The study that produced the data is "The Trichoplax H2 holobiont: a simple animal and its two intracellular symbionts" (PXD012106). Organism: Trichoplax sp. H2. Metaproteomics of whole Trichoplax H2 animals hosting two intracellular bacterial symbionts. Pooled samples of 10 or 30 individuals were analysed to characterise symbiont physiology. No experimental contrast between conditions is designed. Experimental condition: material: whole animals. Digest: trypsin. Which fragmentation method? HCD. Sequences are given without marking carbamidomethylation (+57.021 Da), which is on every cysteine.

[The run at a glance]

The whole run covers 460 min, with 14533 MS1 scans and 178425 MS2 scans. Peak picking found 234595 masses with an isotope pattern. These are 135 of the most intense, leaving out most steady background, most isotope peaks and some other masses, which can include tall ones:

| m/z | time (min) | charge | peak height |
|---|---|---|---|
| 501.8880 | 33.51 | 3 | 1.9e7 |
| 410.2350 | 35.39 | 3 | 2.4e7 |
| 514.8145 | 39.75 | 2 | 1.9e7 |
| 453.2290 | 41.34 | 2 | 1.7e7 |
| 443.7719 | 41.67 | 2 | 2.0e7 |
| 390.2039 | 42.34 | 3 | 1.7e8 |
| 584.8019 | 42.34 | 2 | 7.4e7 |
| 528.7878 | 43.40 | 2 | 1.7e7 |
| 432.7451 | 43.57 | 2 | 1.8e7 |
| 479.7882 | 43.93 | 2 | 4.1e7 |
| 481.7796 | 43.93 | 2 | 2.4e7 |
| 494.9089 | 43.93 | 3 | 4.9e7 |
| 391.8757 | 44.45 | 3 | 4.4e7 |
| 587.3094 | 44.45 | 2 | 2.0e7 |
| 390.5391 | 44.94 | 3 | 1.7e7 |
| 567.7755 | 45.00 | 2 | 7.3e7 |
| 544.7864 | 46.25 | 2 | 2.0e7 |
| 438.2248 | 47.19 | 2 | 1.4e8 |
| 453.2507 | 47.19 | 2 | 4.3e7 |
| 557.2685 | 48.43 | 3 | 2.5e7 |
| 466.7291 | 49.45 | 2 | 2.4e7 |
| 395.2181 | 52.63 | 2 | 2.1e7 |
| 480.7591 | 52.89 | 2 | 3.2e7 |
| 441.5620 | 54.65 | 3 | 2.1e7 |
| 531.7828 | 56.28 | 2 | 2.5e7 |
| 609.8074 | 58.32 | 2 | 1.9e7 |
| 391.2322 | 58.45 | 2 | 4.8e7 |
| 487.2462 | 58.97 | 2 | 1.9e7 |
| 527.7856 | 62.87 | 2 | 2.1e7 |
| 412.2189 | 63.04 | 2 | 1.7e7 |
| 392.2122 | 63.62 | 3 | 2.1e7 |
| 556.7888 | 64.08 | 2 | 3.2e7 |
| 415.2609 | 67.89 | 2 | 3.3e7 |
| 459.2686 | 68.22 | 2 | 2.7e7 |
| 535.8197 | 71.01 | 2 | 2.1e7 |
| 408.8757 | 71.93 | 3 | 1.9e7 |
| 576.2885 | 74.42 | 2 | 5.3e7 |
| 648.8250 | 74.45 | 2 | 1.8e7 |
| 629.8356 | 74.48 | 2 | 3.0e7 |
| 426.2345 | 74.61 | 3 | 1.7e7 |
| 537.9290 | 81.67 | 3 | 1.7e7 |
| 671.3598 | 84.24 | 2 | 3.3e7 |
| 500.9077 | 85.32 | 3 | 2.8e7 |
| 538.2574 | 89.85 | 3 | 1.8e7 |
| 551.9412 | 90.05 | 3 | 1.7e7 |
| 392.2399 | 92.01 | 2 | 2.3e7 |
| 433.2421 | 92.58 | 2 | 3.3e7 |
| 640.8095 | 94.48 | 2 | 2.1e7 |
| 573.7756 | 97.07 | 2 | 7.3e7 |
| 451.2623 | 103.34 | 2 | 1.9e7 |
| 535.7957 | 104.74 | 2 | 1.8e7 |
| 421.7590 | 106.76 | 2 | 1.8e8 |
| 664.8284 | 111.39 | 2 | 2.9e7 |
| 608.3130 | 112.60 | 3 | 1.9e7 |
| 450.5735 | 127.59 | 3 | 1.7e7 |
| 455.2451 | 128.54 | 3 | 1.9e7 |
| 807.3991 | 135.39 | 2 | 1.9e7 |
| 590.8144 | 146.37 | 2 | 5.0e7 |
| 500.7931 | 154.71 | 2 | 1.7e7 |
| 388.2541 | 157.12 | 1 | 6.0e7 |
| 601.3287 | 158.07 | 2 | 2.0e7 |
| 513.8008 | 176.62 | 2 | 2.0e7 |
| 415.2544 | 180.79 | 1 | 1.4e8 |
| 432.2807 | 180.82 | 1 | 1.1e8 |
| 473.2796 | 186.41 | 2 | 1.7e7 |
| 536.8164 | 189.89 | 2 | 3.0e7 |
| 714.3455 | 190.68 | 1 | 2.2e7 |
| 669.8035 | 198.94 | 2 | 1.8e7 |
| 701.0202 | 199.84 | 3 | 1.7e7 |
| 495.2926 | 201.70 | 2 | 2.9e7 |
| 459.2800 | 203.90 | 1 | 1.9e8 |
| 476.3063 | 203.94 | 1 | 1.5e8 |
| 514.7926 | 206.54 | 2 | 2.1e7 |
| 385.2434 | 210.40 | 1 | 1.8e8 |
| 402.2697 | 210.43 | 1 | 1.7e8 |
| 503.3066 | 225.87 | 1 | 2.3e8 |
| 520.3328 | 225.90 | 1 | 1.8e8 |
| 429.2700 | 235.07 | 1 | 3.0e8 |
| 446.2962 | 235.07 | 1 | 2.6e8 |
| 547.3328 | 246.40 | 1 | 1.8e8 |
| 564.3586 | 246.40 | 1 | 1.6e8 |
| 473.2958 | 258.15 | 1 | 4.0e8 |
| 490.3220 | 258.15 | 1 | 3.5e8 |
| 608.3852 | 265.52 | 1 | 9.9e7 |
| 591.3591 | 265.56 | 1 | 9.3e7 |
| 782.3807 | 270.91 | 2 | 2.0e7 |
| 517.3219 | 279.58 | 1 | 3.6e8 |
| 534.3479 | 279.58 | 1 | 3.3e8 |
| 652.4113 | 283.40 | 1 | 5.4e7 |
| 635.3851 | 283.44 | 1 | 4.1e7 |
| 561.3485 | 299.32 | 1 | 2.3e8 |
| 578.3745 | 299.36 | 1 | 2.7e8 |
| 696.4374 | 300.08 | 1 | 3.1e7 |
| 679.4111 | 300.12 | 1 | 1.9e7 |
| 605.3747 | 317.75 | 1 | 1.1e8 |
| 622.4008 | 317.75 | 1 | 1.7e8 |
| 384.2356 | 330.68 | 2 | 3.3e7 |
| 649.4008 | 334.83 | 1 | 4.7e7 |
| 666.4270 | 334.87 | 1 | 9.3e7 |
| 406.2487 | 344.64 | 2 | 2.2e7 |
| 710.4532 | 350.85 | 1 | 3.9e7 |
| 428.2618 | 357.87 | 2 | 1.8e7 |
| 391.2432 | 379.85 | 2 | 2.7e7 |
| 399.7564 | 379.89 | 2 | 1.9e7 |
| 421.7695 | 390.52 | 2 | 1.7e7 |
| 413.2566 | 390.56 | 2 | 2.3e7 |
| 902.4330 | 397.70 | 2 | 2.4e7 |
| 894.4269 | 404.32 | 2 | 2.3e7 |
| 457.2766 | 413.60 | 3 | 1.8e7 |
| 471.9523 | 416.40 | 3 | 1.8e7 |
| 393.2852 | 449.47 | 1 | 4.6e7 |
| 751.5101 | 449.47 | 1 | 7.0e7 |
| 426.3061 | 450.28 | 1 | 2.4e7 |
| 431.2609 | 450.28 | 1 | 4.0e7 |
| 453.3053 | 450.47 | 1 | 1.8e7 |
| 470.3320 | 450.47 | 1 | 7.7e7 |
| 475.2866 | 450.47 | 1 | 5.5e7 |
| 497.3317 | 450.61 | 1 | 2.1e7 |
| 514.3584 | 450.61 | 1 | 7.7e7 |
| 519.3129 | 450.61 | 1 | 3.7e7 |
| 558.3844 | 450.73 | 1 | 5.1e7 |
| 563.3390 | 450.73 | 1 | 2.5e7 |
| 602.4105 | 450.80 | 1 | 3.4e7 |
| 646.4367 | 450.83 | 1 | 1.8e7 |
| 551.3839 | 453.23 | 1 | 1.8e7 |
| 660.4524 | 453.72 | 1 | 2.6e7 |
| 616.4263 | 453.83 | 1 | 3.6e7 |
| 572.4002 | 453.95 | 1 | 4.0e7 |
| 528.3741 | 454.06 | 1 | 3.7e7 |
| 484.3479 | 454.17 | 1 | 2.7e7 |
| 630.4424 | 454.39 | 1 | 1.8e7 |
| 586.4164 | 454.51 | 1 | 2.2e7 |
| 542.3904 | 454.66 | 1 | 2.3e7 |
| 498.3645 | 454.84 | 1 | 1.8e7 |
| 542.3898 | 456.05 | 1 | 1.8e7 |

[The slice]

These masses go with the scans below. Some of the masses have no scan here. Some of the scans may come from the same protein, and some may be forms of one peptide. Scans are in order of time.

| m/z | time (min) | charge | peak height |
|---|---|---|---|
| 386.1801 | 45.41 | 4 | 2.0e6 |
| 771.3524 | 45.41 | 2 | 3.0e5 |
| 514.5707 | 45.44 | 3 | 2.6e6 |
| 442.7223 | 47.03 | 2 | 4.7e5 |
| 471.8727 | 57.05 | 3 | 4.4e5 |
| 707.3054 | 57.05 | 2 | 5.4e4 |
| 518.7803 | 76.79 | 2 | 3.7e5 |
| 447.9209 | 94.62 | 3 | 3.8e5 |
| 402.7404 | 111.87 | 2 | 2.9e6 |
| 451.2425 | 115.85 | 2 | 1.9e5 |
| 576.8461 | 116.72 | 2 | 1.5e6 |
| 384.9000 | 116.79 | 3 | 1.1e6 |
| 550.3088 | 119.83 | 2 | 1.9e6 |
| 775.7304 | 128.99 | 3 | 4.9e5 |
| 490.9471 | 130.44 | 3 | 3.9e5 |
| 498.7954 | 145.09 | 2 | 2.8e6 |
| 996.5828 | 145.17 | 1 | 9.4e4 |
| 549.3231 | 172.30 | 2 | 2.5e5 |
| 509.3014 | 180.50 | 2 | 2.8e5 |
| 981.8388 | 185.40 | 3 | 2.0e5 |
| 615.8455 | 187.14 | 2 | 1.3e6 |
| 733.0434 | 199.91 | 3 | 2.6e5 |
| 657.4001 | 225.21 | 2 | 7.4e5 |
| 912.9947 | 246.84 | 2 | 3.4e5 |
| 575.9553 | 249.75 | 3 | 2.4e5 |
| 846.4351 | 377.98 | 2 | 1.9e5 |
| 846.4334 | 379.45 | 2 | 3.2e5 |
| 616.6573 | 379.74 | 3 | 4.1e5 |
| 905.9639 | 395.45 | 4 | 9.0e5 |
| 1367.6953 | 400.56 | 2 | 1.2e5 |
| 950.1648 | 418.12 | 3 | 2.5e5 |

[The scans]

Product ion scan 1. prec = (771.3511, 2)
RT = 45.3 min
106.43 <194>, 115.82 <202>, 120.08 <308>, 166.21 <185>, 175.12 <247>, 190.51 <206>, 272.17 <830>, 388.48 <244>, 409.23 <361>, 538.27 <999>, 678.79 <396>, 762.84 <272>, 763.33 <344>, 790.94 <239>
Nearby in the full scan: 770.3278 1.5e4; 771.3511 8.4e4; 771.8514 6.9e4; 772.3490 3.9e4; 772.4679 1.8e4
Peaks accounted for: F immonium 120.08, y1 175.12, y2 272.17, y3 409.23, y4 538.27, y11(2+) 678.79, parent-NH3(2+) 762.84
Best match: KGPENFDTDEHPR
Estimated confidence: very likely, 90%

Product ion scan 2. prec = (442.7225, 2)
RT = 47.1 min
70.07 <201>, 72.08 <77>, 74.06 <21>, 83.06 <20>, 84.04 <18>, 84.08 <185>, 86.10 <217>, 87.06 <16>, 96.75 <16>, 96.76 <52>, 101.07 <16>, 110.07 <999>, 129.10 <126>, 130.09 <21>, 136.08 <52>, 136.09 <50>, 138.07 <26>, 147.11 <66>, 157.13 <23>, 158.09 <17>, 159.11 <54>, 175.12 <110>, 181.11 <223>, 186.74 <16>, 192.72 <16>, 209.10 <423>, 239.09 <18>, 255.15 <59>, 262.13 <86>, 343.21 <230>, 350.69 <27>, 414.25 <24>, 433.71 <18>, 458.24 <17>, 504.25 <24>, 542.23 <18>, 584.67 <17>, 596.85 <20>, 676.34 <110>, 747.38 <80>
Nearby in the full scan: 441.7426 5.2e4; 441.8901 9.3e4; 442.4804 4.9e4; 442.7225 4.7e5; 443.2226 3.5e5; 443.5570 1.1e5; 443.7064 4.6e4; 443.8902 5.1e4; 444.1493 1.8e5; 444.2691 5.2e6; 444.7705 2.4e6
Peaks accounted for: P immonium 70.07, H immonium 110.07, y1-NH3 158.09, y1 175.12, a2 181.11, b2 209.10, y2-NH3 255.15, b3-H2O 262.13, y3 343.21, parent-H2O(2+) 433.71, y4 458.24, b5 542.23, y6 676.34, y7 747.38
Best match: HAAFDAPR
Estimated confidence: near certain, 99%

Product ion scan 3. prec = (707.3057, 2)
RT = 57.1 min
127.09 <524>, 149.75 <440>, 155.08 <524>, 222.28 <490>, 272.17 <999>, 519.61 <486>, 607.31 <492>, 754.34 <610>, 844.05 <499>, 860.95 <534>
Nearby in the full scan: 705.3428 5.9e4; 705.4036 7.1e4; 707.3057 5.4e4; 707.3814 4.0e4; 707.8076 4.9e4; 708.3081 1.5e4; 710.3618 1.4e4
Peaks accounted for: a2 127.09, b2 155.08, y2 272.17, y6 754.34
Best match: GPENFDTDEHPR
Estimated confidence: very likely, 90%

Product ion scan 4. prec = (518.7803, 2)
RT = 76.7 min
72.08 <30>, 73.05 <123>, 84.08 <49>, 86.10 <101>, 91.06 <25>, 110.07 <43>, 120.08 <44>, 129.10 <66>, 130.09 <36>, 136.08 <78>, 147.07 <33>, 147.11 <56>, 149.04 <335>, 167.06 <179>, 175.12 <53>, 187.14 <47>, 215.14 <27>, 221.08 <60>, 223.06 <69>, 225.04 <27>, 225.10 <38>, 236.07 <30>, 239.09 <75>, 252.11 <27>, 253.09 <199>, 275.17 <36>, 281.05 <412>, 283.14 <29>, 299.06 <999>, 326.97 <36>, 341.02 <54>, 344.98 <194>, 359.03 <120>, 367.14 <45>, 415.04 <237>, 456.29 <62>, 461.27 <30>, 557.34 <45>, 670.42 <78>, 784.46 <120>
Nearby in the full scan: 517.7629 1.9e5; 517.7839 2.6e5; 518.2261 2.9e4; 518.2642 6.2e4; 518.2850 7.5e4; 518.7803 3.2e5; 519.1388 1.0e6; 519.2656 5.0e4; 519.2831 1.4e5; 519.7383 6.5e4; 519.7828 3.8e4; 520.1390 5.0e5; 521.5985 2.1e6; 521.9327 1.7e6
Peaks accounted for: L/I immonium 86.10, H immonium 110.07, y1 175.12, a2 225.10, b2 253.09, b3 367.14, y4 456.29, y8(2+) 461.27, y5 557.34, y6 670.42, y7 784.46
Best match: DHNLTPLAR
Estimated confidence: near certain, 99%

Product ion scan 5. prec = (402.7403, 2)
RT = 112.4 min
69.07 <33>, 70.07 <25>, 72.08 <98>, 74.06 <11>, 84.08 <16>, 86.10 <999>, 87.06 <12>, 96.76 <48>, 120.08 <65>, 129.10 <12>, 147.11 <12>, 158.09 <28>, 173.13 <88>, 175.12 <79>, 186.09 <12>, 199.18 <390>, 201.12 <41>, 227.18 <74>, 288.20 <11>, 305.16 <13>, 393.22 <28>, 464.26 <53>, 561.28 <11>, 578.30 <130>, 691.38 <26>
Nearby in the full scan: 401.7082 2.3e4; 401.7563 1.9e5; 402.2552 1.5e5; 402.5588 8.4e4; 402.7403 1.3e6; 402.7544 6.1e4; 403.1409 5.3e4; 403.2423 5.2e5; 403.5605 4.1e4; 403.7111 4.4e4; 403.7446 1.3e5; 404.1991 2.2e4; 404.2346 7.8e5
Peaks accounted for: L/I immonium 86.10, N immonium 87.06, F immonium 120.08, y1-NH3 158.09, y1 175.12, int(NA) 186.09, a2 199.18, b2 227.18, y2-NH3 305.16, y3 393.22, y4 464.26, y5-NH3 561.28, y5 578.30, y6 691.38
Best match: ILNAAFR
Estimated confidence: near certain, 99%

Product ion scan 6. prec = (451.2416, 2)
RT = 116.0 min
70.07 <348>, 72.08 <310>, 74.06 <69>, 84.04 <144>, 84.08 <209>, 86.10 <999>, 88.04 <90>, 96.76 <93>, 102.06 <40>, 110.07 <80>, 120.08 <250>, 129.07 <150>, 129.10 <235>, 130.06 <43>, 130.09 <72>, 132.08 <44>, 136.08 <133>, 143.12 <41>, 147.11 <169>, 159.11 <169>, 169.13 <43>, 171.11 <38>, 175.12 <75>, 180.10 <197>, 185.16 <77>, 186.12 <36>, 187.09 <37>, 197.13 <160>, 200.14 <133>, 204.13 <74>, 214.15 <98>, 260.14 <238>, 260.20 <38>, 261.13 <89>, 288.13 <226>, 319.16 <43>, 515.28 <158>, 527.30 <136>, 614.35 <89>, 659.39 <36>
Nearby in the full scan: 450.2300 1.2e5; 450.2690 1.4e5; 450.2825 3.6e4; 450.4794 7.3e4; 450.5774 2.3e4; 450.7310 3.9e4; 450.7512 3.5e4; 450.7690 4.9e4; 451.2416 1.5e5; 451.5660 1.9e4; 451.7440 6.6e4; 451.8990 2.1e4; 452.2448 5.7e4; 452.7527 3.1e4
Peaks accounted for: P immonium 70.07, V immonium 72.08, a1 74.06, K-NH3 immonium 84.08, D immonium 88.04, y1-H2O 129.10, y1-NH3 130.09, y1 147.11, y2-H2O 186.12, y2 204.13, a2 260.14, b2 288.13, y3 319.16, y5 515.28, y6 614.35
Best match: TWVPVDGK
Estimated confidence: near certain, 99%

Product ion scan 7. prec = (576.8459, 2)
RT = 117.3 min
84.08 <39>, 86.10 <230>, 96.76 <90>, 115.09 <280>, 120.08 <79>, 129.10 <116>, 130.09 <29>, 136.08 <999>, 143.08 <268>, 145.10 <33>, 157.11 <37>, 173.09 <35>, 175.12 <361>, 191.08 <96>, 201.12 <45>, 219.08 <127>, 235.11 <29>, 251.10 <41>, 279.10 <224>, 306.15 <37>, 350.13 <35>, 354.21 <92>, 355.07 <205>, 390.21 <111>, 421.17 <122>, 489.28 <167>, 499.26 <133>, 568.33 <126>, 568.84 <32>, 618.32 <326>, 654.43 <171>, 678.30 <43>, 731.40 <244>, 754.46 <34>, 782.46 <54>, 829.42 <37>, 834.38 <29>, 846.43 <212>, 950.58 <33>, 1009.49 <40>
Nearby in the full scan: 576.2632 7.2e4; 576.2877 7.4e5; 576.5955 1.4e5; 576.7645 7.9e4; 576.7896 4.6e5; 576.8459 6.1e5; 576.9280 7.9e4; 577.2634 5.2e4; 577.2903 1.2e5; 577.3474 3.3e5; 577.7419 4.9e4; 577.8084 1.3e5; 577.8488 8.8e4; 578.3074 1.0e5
Peaks accounted for: L/I immonium 86.10, y1-H2O 157.11, y1 175.12, y3-NH3 354.21, b4 499.26, parent-NH3(2+) 568.33, y6 654.43, a7 754.46, b7 782.46
Best match: RLNDVAIPVR
Estimated confidence: very likely, 90%
Probably co-isolated: AAYDIEVNTR, charge 2, m/z 576.29; its peaks: b2 143.08, b3 306.15, y3 390.21, b4 421.17, y4 489.28, y5 618.32, y6 731.40, y7 846.43, y8 1009.49

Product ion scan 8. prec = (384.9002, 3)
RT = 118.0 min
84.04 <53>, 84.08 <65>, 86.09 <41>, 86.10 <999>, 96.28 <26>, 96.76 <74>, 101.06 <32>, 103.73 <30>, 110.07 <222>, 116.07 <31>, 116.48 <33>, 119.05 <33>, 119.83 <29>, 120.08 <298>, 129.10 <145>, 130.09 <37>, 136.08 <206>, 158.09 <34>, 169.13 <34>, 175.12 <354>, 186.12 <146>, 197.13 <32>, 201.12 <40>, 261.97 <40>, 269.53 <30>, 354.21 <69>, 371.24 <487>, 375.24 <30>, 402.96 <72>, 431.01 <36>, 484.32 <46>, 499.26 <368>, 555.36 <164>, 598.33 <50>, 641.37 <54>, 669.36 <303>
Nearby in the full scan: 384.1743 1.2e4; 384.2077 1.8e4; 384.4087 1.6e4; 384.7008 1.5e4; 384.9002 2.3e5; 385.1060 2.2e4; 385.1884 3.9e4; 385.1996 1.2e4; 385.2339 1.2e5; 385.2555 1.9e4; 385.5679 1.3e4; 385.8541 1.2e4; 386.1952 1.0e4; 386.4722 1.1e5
Peaks accounted for: L/I immonium 86.10, y1-NH3 158.09, int(PV-CO) 169.13, y1 175.12, y3(2+) 186.12, int(PV) 197.13, y3-NH3 354.21, y3 371.24, y4 484.32, b4 499.26, y5 555.36, b5 598.33, a6 641.37, b6 669.36
Best match: RLNDVAIPVR
Estimated confidence: near certain, 99%

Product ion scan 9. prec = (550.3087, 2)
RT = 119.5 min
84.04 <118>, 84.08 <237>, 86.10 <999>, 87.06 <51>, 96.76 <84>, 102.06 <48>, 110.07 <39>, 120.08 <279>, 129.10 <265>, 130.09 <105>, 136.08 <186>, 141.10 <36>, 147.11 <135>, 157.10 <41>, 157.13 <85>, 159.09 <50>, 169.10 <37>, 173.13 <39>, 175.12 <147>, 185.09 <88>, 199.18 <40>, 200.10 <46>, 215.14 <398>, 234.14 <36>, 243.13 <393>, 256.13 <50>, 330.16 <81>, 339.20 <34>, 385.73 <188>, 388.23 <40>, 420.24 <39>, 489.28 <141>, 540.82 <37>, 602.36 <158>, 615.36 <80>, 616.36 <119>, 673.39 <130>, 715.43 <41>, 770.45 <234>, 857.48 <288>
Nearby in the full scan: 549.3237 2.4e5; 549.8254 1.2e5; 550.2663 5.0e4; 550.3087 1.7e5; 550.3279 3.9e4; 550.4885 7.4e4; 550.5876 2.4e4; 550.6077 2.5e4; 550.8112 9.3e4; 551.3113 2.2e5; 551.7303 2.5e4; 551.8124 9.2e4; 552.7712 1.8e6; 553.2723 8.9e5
Peaks accounted for: E-H2O immonium 84.04, L/I immonium 86.10, N immonium 87.06, E immonium 102.06, int(PA-CO) 141.10, int(SP-CO) 157.10, int(PA) 169.10, y1 175.12, int(SP) 185.09, a2 215.14, b2 243.13, int(SPA) 256.13, b3 330.16, y7(2+) 385.73, y3 388.23, y8-H2O(2+) 420.24, y4 489.28, y5 602.36, y6 673.39, y7 770.45, y8 857.48
Best match: IESPALTVNR
Estimated confidence: near certain, 99%

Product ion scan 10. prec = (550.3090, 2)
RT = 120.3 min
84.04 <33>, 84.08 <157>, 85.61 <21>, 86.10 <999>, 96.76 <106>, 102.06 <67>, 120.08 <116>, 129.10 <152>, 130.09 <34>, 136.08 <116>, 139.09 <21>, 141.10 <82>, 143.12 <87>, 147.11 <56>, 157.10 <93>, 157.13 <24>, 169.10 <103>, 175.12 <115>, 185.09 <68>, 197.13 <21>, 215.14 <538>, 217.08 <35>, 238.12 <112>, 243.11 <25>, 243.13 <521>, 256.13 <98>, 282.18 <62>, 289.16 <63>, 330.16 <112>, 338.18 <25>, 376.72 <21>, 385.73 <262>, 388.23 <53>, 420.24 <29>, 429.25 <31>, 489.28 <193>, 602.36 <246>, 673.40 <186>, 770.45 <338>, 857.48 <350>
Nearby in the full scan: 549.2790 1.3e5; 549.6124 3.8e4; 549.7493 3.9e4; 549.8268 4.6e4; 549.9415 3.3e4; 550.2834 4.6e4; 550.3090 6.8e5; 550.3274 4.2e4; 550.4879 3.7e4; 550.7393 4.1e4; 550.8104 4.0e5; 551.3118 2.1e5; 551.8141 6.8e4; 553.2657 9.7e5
The same precursor as scan 9. The peaks in common include that scan's y1, y3, y4, y5, y6, y7, y7(2+) and y8.
Peaks accounted for: E-H2O immonium 84.04, L/I immonium 86.10, E immonium 102.06, int(PA-CO) 141.10, int(SP-CO) 157.10, int(PA) 169.10, y1 175.12, int(SP) 185.09, a2 215.14, int(ES) 217.08, int(SPA-H2O) 238.12, b2 243.13, int(SPA) 256.13, int(PAL) 282.18, y2 289.16, b3 330.16, y7-H2O(2+) 376.72, y7(2+) 385.73, y3 388.23, y8-H2O(2+) 420.24, y8(2+) 429.25, y4 489.28, y5 602.36, y6 673.40, y7 770.45, y8 857.48
Best match: IESPALTVNR
Estimated confidence: near certain, 99%

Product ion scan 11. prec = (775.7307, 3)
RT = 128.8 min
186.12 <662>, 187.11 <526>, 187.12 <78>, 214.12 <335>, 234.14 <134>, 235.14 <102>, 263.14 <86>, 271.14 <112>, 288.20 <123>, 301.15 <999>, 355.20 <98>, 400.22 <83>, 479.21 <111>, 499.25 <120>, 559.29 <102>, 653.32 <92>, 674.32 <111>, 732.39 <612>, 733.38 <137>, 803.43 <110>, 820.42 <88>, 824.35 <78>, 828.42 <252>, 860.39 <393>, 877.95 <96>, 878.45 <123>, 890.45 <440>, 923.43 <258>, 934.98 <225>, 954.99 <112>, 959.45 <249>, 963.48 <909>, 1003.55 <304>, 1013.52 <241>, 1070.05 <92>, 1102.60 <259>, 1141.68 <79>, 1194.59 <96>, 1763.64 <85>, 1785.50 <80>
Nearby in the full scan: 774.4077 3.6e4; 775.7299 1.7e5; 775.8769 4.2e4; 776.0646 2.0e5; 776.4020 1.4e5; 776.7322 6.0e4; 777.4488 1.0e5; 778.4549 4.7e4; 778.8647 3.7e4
Peaks accounted for: int(VN-CO) 186.12, b2 187.11, int(VN) 214.12, y2 234.14, int(NVG) 271.14, b3 301.15, b4 400.22, int(PTSNV) 499.25, b7-NH3 653.32, y7 732.39, y8 803.43, y16(2+) 828.42, y17(2+) 877.95, y9 890.45, y18(2+) 934.98, y19-NH3(2+) 954.99, y19(2+) 963.48, y10 1003.55, y21(2+) 1070.05, y11 1102.60
Best match: SVNVGNVSNSHQVISAPTSNVSK
Estimated confidence: near certain, 99%

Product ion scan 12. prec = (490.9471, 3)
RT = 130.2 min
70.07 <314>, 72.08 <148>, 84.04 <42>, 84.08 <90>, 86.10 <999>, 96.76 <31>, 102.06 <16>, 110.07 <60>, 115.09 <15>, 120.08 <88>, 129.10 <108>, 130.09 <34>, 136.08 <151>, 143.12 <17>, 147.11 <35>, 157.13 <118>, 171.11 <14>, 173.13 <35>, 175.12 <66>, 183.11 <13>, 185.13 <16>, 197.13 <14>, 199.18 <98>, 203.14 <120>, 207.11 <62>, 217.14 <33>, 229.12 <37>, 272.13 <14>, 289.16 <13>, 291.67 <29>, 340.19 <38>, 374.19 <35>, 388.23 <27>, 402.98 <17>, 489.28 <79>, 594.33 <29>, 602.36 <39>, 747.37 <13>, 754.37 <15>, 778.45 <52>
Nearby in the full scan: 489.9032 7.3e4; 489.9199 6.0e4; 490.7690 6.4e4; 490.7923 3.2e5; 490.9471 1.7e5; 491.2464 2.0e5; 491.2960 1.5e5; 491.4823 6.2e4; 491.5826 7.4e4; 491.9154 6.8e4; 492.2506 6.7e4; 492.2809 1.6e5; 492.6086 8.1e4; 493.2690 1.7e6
Against scan 10, this peptide measures about 371.22 Da heavier. The peaks in common include scan 10's y1, y2, y3, y4 and y5.
Peaks accounted for: P immonium 70.07, V immonium 72.08, E-H2O immonium 84.04, K-NH3 immonium 84.08, L/I immonium 86.10, E immonium 102.06, int(AL-CO) 157.13, y1 175.12, int(AL) 185.13, y2-NH3 272.13, y2 289.16, y3 388.23, y4 489.28, y5 602.36
Best match: SGVKIESPALTVNR
Estimated confidence: very likely, 90%

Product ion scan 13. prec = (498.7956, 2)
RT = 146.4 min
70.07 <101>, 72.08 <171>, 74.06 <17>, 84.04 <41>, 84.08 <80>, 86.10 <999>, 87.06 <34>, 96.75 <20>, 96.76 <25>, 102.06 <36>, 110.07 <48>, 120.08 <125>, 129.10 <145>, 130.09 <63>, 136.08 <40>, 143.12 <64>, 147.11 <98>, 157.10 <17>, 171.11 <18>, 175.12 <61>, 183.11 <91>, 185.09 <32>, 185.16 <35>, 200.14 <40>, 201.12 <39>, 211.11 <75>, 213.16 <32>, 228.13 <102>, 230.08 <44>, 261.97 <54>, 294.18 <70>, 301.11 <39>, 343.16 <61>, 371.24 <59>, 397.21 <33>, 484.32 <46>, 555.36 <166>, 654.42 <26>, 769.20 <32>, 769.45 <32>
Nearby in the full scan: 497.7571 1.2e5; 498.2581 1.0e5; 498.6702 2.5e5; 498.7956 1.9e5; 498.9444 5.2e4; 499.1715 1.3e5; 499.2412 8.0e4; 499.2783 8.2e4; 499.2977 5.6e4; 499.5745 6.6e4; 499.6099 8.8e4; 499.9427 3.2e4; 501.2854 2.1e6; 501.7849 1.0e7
Against scan 7, the neutral mass is about 156.10 Da lighter. Shared peaks include scan 7's y1 and y6. Shifted by that mass: that scan's b4 to 343.16 (b3 here).
Peaks accounted for: P immonium 70.07, V immonium 72.08, L/I immonium 86.10, N immonium 87.06, int(VA-CO) 143.12, int(VA) 171.11, y1 175.12, a2 200.14, b2-NH3 211.11, b2 228.13, int(ND) 230.08, b3 343.16, y3 371.24, y4 484.32, y5 555.36, y6 654.42, y7 769.45
Best match: LNDVAIPVR
Estimated confidence: near certain, 99%

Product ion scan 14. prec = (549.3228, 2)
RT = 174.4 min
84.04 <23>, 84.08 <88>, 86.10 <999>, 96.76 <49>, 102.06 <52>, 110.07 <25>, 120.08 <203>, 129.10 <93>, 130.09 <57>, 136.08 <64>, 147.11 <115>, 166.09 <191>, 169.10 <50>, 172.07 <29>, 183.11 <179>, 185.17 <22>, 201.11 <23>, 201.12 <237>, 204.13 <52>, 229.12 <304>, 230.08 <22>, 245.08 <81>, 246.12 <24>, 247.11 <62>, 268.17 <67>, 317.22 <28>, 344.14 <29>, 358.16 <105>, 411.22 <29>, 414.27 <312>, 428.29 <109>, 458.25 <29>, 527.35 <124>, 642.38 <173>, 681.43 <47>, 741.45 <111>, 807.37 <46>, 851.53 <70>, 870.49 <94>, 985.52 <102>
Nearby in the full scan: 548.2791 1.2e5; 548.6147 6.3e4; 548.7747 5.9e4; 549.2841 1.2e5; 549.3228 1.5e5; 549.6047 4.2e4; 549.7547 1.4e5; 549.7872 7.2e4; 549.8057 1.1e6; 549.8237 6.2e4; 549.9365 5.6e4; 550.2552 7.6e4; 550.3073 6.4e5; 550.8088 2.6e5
Peaks accounted for: K-NH3 immonium 84.08, L/I immonium 86.10, y1-H2O 129.10, y1-NH3 130.09, y1 147.11, b2-CH4SO 183.11, b2 247.11, int(IGP) 268.17, y4 428.29, y5 527.35, y7 681.43, y9 851.53
Best match: VM[Oxidation]GIGPVPAIK
Estimated confidence: near certain, 99%
Probably co-isolated: IDEVDLPAVK, charge 2, m/z 549.81; its peaks: b2 229.12, y3 317.22, b3 358.16, y4 414.27, y6 642.38, y7 741.45, y8 870.49, y9 985.52

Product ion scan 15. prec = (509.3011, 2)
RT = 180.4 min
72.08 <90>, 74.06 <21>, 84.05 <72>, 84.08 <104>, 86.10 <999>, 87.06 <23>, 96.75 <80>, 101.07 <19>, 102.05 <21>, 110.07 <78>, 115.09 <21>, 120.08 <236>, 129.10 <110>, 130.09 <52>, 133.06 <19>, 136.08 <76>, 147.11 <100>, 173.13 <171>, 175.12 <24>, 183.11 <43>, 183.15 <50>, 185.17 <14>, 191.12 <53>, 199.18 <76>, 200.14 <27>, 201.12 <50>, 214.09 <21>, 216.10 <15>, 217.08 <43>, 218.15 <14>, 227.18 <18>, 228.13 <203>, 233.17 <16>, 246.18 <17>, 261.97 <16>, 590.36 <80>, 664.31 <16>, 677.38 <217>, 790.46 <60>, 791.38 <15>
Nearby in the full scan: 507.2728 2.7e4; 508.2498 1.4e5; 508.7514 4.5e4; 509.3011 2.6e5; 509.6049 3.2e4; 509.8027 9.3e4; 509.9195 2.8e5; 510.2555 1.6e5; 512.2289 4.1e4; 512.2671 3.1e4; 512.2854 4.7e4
Peaks accounted for: V immonium 72.08, K-NH3 immonium 84.08, L/I immonium 86.10, a2 87.06, y1-H2O 129.10, y1-NH3 130.09, y1 147.11, int(LS-CO) 173.13, int(LS-H2O) 183.11, int(LL-CO) 199.18, a3 200.14, int(LS) 201.12, int(LL) 227.18, b3 228.13, y2 246.18, y6 590.36, y7 677.38, y8 790.46
Best match: GGLLSGLSSVK
Estimated confidence: near certain, 99%

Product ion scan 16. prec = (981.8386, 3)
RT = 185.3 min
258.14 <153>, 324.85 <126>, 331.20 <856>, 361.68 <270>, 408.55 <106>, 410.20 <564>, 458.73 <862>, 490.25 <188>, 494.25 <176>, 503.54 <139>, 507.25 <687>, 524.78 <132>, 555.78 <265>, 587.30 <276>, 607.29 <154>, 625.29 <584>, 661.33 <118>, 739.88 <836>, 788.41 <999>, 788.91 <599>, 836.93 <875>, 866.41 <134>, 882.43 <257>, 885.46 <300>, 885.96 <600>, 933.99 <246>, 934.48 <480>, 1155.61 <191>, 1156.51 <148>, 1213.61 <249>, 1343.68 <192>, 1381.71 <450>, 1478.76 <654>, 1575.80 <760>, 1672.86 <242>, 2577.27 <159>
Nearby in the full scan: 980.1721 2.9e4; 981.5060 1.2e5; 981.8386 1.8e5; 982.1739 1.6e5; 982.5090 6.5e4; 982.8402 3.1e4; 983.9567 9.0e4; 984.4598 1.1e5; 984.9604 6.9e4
Peaks accounted for: b3 258.14, y3 331.20, int(SQPP) 410.20, y15(2+) 739.88, y16(2+) 788.41, y17(2+) 836.93, b10 882.43, y18(2+) 885.46, y18(2+)+i 885.96, y19(2+) 933.99, y12 1213.61, y14 1381.71, y15 1478.76, y16 1575.80, y17 1672.86
Best match: SVAPPTGGSQPPPPPPPPAPTANSNANLPSK as its M+1 isotope
Estimated confidence: very likely, 90%

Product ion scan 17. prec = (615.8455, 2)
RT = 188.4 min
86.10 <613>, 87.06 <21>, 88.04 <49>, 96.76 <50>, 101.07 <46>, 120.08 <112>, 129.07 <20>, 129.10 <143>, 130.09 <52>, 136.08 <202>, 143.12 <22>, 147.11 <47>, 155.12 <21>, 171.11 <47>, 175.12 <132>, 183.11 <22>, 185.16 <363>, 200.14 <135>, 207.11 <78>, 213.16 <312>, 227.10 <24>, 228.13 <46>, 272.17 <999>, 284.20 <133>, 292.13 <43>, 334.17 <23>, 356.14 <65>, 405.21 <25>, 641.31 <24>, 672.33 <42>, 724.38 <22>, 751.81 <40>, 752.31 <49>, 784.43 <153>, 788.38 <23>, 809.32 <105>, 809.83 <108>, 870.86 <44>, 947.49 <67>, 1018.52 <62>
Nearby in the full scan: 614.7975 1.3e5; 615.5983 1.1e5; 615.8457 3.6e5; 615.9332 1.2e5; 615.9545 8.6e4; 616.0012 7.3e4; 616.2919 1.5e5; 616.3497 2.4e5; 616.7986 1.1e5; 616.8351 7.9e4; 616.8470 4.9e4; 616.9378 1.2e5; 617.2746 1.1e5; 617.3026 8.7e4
Peaks accounted for: L/I immonium 86.10, D immonium 88.04, int(AG-CO) 101.07, int(AG) 129.07, Y immonium 136.08, int(VA-CO) 143.12, int(VA) 171.11, y1 175.12, a2 185.16, b2 213.16, int(AGV) 228.13, y2 272.17, b3 284.20, int(AYG) 292.13, int(VAY) 334.17, int(AYGI) 405.21, y8 784.43, y9 947.49, y10 1018.52
Best match: LVAYGIAGVDPR
Estimated confidence: very likely, 90%

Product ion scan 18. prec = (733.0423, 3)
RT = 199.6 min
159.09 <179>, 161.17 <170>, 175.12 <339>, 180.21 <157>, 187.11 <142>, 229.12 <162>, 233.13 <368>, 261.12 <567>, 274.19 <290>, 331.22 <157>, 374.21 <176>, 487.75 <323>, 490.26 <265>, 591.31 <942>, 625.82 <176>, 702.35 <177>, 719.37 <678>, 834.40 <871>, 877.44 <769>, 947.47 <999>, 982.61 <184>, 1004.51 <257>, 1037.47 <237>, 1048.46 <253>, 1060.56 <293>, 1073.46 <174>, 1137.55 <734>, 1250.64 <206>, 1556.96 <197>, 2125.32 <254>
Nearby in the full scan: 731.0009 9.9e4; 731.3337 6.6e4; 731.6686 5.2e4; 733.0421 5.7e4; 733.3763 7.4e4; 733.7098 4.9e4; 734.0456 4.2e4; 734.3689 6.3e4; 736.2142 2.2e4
Peaks accounted for: y1 175.12, int(LD) 229.12, int(YP-CO) 233.13, int(YP) 261.12, y2 274.19, b9(2+) 487.75, y4 490.26, y5 591.31, b11(2+) 625.82, y6-NH3 702.35, y6 719.37, y7 834.40, b8 877.44, y8 947.47, y9 1060.56, b10 1137.55, b11 1250.64
Best match: AGTNKEIYPYILDQTSEVR
Estimated confidence: near certain, 99%

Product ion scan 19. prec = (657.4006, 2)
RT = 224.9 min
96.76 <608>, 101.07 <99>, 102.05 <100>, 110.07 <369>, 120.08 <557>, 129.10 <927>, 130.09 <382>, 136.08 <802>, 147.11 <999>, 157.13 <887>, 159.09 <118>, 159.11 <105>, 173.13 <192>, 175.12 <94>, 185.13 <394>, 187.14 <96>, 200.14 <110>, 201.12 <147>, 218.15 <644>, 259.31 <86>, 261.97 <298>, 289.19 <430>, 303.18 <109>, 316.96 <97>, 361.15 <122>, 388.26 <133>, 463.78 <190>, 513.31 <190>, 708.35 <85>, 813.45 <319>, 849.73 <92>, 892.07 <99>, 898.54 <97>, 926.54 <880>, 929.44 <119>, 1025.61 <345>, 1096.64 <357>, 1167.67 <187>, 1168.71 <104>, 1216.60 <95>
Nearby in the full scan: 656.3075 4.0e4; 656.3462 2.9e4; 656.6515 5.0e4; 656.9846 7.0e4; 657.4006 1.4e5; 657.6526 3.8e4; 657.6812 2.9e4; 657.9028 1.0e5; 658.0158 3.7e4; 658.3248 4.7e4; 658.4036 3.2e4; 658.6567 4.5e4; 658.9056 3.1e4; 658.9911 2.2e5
Peaks accounted for: y1-H2O 129.10, y1-NH3 130.09, Y immonium 136.08, y1 147.11, int(LA-CO) 157.13, int(LA) 185.13, y2-H2O 200.14, y2-NH3 201.12, y2 218.15, y3 289.19, y4 388.26, b8(2+) 463.78, b9(2+) 513.31, b7 813.45, a8 898.54, b8 926.54, b9 1025.61, b10 1096.64, b11 1167.67
Best match: [Acetyl]-ALARPVYLVAAK
Estimated confidence: very likely, 90%

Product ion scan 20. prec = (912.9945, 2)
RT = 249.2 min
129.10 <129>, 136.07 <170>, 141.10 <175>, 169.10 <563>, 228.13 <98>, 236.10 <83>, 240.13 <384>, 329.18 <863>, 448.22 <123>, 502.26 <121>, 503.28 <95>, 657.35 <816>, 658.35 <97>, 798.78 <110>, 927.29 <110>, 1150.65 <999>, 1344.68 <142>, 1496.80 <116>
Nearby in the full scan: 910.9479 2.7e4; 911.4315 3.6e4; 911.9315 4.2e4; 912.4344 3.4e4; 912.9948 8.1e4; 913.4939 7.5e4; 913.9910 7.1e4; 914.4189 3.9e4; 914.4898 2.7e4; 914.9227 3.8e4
Peaks accounted for: nothing assigned
Best match: not identified

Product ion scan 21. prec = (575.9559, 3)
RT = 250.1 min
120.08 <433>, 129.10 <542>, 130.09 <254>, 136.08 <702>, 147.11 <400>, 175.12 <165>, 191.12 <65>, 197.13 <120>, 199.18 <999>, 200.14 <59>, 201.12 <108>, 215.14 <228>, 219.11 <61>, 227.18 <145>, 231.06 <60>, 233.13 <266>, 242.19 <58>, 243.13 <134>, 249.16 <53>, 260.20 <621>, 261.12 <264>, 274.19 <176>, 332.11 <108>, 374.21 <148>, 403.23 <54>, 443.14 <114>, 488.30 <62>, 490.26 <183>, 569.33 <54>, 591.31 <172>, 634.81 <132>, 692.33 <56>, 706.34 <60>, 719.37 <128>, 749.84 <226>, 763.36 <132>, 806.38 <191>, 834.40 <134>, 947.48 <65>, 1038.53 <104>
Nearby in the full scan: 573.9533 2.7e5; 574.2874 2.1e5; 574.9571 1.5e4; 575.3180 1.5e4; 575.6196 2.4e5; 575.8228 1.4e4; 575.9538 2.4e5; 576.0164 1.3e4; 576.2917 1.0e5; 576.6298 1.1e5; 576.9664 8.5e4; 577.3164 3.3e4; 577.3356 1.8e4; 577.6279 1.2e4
Against scan 18, this peptide measures about 471.26 Da lighter. Recurring here: scan 18's y1, y2, y4, y5, y6, y7 and y8.
Peaks accounted for: Y immonium 136.08, y1 175.12, a2 215.14, b2 243.13, y2 274.19, int(IYP) 374.21, y3 403.23, y4 490.26, y5 591.31, y6 719.37, y7 834.40, y8 947.48
Best match: EIYPYILDQTSEVR
Estimated confidence: very likely, 90%

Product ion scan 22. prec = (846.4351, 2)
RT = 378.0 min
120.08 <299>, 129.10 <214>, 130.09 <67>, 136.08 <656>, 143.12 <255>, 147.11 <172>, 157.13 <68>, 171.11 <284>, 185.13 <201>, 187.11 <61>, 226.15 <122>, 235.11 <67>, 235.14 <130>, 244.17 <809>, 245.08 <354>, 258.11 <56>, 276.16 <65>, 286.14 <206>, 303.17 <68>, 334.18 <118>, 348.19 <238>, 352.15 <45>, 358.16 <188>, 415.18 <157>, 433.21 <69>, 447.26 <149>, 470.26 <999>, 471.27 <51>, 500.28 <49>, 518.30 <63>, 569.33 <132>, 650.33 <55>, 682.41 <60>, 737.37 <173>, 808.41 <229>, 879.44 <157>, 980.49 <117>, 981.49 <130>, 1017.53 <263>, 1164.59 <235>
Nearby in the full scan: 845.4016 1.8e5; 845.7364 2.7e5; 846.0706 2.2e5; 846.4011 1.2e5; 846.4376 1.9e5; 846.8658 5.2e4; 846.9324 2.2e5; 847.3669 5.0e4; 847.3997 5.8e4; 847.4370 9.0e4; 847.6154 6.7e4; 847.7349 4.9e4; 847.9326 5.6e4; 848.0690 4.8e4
Peaks accounted for: F immonium 120.08, y1-H2O 129.10, y1-NH3 130.09, Y immonium 136.08, a2 143.12, y1 147.11, b2 171.11, y2-H2O 226.15, y2 244.17, int(DE) 245.08, b3 286.14, int(LDE) 358.16, b4 415.18, y4 470.26, y5 569.33, y6 682.41, y9 1017.53, y10 1164.59
Best match: GLDELFGYDLVPEPK
Estimated confidence: very likely, 90%
Probably co-isolated: LAYVALDFEQEM[Oxidation]QTAASSSSLEK, charge 3, m/z 845.40; its peaks: b2 185.13, y2 276.16, b3 348.19, b4 447.26, b5 518.30, y7 737.37, y8 808.41, y9 879.44, y10 980.49

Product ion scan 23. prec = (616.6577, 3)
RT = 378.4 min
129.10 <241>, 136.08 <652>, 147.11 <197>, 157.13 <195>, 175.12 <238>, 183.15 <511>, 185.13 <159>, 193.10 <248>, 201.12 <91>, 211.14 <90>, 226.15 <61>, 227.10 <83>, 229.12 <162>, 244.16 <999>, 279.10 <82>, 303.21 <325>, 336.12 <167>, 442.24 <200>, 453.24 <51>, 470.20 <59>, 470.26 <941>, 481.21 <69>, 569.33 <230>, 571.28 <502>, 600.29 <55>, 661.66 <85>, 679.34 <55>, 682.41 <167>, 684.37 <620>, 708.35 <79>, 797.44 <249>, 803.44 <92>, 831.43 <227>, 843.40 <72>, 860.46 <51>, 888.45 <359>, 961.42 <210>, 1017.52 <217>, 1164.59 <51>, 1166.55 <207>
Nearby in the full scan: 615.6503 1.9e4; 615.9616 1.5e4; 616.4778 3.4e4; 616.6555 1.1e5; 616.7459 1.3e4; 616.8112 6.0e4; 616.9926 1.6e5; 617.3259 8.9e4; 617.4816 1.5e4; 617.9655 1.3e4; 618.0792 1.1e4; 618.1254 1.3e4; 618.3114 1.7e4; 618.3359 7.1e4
Compared with scan 22, this peptide measures about 156.10 Da heavier. The peaks in common include that scan's y1, y2, y4, y5, y6, y9 and y10. Moved by the same mass: that scan's b3 to 442.24 (b4 here), b4 to 571.28 (b5 here).
Peaks accounted for: y1-H2O 129.10, Y immonium 136.08, y1 147.11, int(LD-CO) 201.12, y2-H2O 226.15, int(PE) 227.10, int(LD) 229.12, y2 244.16, int(YD) 279.10, int(GYD) 336.12, b4 442.24, y4-NH3 453.24, y4 470.26, y5 569.33, b5 571.28, y6 682.41, b6 684.37, y7 797.44, a7 803.44, b7 831.43, a8 860.46, b8 888.45, y9 1017.52, y10 1164.59, b10 1166.55
Best match: RGLDELFGYDLVPEPK
Estimated confidence: near certain, 99%

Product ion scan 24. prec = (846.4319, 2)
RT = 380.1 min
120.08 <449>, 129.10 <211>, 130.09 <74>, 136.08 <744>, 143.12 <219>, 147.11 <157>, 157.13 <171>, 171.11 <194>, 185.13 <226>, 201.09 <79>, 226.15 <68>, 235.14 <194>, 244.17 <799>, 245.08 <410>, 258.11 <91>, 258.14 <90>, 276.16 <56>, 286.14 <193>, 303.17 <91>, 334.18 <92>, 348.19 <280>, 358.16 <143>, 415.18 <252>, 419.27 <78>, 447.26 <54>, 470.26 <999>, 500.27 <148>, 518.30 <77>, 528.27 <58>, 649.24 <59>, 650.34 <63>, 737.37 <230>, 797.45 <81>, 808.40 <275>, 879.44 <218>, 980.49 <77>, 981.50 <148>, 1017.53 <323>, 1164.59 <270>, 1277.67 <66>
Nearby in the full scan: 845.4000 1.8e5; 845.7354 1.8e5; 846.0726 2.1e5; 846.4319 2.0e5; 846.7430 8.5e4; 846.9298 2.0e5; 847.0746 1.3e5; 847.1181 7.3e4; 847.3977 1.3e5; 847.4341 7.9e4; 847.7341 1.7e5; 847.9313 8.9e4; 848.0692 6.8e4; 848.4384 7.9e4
The same precursor as scan 22, but 2 min later. Shared peaks include scan 22's b2, b3, b4, y1, y2, y4, y9 and y10.
Peaks accounted for: F immonium 120.08, y1-H2O 129.10, y1-NH3 130.09, Y immonium 136.08, a2 143.12, y1 147.11, b2 171.11, y2-H2O 226.15, y2 244.17, int(DE) 245.08, a3 258.14, b3 286.14, int(LDE) 358.16, b4 415.18, y4 470.26, a5 500.27, b5 528.27, y7 797.45, y9 1017.53, y10 1164.59, y11 1277.67
Best match: GLDELFGYDLVPEPK
Estimated confidence: near certain, 99%

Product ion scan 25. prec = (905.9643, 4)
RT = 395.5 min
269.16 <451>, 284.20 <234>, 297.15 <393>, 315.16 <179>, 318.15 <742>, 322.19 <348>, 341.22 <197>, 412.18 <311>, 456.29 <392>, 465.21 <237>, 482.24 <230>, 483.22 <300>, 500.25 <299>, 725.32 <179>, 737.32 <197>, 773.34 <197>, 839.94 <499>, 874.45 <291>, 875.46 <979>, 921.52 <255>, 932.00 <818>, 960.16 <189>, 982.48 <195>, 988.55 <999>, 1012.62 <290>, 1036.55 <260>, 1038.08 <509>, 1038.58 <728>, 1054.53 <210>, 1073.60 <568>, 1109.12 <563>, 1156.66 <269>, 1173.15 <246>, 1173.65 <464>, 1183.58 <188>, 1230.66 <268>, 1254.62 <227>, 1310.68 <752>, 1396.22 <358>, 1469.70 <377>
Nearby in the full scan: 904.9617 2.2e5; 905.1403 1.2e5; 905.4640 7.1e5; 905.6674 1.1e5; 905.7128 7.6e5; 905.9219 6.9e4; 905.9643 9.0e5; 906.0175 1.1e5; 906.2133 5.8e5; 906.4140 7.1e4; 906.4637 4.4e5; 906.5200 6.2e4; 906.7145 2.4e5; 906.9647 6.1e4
Peaks accounted for: int(AVI) 284.20, b4-H2O 297.15, b4 315.16, b5-NH3 412.18, y4 456.29, b6-H2O 482.24, b6-NH3 483.22, b6 500.25, b9-NH3 725.32, y15(2+) 839.94, y16(2+) 875.46, y8 921.52, y17(2+) 932.00, y18(2+) 988.55, y9 1036.55, y19(2+) 1038.08, y19(2+)+i 1038.58, y20(2+) 1073.60, y21(2+) 1109.12, y23(2+) 1173.15, y23(2+)+i 1173.65, y24(2+) 1230.66, y25(2+) 1310.68
Best match: GGTVNAGNASGICDGAAAVILASEQAVKDHNLTPLAR as its M+2 isotope
Estimated confidence: very likely, 90%

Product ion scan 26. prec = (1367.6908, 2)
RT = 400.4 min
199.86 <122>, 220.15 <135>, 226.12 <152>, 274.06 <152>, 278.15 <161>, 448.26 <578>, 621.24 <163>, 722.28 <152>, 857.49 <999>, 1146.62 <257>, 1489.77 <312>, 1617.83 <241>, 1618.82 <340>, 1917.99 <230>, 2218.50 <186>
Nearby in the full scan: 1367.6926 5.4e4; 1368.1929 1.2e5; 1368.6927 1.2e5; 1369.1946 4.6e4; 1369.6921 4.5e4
Peaks accounted for: int(PQ) 226.12, y2 278.15, y4 448.26, y8 857.49, y11 1146.62, y15 1617.83
Best match: SGLSLNDMSLVEVNEAFAPQALAVMK
Estimated confidence: toss-up, 60%

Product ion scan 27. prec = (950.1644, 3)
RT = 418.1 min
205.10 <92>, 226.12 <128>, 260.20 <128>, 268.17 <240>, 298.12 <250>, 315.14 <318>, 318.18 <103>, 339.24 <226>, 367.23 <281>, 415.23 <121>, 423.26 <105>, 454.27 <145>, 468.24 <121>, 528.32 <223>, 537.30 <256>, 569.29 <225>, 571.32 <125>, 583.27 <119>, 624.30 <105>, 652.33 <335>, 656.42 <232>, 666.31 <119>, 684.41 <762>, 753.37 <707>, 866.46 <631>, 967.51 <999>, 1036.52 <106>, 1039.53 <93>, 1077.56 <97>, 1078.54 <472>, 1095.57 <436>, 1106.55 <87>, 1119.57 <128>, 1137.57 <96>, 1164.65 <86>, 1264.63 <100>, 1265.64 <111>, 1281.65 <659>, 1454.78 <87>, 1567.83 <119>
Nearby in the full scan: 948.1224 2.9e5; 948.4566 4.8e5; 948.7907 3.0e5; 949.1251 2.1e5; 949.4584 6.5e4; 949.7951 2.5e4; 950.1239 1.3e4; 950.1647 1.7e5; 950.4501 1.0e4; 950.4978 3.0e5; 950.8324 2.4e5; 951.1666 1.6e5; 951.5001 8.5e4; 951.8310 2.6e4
Peaks accounted for: b2 205.10, int(PQ) 226.12, y2 260.20, int(GIP) 268.17, int(WQ) 315.14, b3 318.18, int(PLGV) 367.23, b4 415.23, y3 423.26, int(PLGVS) 454.27, int(PQLE) 468.24, b5 528.32, y4 537.30, int(PQLED) 583.27, y5 652.33, a7 656.42, b7 684.41, y6 753.37, y7 866.46, y8 967.51, y17(2+) 1039.53, y9-H2O 1077.56, y9-NH3 1078.54, y9 1095.57, y10-NH3 1264.63, y10-NH3+i 1265.64, y10 1281.65, b15 1567.83
Best match: FGIPLGVSPQLEDTLWQTLTDNYIK
Estimated confidence: near certain, 99%

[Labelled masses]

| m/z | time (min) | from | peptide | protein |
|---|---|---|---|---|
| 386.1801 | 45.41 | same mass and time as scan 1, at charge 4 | KGPENFDTDEHPR | 3-ketoacyl-CoA thiolase, mitochondrial (B3RLS6) |
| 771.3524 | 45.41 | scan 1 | KGPENFDTDEHPR | 3-ketoacyl-CoA thiolase, mitochondrial (B3RLS6) |
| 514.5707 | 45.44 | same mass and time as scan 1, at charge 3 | KGPENFDTDEHPR | 3-ketoacyl-CoA thiolase, mitochondrial (B3RLS6) |
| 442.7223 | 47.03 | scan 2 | HAAFDAPR | WH1 domain-containing protein (B3S0P9) |
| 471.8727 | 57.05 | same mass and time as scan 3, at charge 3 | GPENFDTDEHPR | 3-ketoacyl-CoA thiolase, mitochondrial (B3RLS6) |
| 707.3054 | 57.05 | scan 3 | GPENFDTDEHPR | 3-ketoacyl-CoA thiolase, mitochondrial (B3RLS6) |
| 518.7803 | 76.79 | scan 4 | DHNLTPLAR | 3-ketoacyl-CoA thiolase, mitochondrial (B3RLS6) |
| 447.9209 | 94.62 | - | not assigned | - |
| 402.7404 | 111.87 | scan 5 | ILNAAFR | Cytochrome c oxidase subunit 5A, mitochondrial (B3RT21) |
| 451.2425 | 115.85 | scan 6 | TWVPVDGK | WH1 domain-containing protein (B3S0P9) |
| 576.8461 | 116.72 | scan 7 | RLNDVAIPVR | Cytochrome c oxidase subunit 5A, mitochondrial (B3RT21) |
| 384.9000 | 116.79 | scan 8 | RLNDVAIPVR | Cytochrome c oxidase subunit 5A, mitochondrial (B3RT21) |
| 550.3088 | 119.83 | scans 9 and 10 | IESPALTVNR | 3-ketoacyl-CoA thiolase, mitochondrial (B3RLS6) |
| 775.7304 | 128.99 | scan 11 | SVNVGNVSNSHQVISAPTSNVSK | WH1 domain-containing protein (B3S0P9) |
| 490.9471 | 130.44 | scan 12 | SGVKIESPALTVNR | 3-ketoacyl-CoA thiolase, mitochondrial (B3RLS6) |
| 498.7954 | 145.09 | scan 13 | LNDVAIPVR | Cytochrome c oxidase subunit 5A, mitochondrial (B3RT21) |
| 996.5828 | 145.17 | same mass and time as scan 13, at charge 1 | LNDVAIPVR | Cytochrome c oxidase subunit 5A, mitochondrial (B3RT21) |
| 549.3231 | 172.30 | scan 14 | VM[Oxidation]GIGPVPAIK | 3-ketoacyl-CoA thiolase, mitochondrial (B3RLS6) |
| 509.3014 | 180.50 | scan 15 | GGLLSGLSSVK | WH1 domain-containing protein (B3S0P9) |
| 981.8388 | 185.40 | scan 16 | SVAPPTGGSQPPPPPPPPAPTANSNANLPSK as its M+1 isotope | WH1 domain-containing protein (B3S0P9) |
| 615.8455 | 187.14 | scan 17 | LVAYGIAGVDPR | 3-ketoacyl-CoA thiolase, mitochondrial (B3RLS6) |
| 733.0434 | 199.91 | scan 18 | AGTNKEIYPYILDQTSEVR | Cytochrome c oxidase subunit 5A, mitochondrial (B3RT21) |
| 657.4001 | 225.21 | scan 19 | [Acetyl]-ALARPVYLVAAK | 3-ketoacyl-CoA thiolase, mitochondrial (B3RLS6) |
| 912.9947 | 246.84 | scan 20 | not assigned | - |
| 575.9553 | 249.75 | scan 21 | EIYPYILDQTSEVR | Cytochrome c oxidase subunit 5A, mitochondrial (B3RT21) |
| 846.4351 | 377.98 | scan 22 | GLDELFGYDLVPEPK | Cytochrome c oxidase subunit 5A, mitochondrial (B3RT21) |
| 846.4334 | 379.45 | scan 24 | GLDELFGYDLVPEPK | Cytochrome c oxidase subunit 5A, mitochondrial (B3RT21) |
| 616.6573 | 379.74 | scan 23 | RGLDELFGYDLVPEPK | Cytochrome c oxidase subunit 5A, mitochondrial (B3RT21) |
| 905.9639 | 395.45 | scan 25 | GGTVNAGNASGICDGAAAVILASEQAVKDHNLTPLAR as its M+2 isotope | 3-ketoacyl-CoA thiolase, mitochondrial (B3RLS6) |
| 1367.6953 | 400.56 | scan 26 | SGLSLNDMSLVEVNEAFAPQALAVMK (uncertain) | 3-ketoacyl-CoA thiolase, mitochondrial (B3RLS6), if the peptide is right |
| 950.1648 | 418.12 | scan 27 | FGIPLGVSPQLEDTLWQTLTDNYIK | 3-ketoacyl-CoA thiolase, mitochondrial (B3RLS6) |

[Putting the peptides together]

- Scans 1, 3, 4, 9, 10, 12, 14, 17, 19, 25 and 27: 10 peptides of 3-ketoacyl-CoA thiolase, mitochondrial (TRIADDRAFT_19473, B3RLS6, Trichoplax adhaerens). These scans cover residues 2-13, 77-90, 134-158, 212-224 and 241-300 of its 396 residues. Scan 26 may belong here too.
- Scans 2, 6, 11, 15 and 16: 5 peptides of WH1 domain-containing protein (TRIADDRAFT_57130, B3S0P9, Trichoplax adhaerens). These scans cover residues 9-16, 164-194 and 271-312 of its 416 residues.
- Scans 5, 7, 8, 13, 18, 21, 22, 23 and 24: 7 peptides of Cytochrome c oxidase subunit 5A, mitochondrial (TRIADDRAFT_22356, B3RT21, Trichoplax adhaerens). These scans cover residues 26-48, 55-64 and 73-91 of its 107 residues.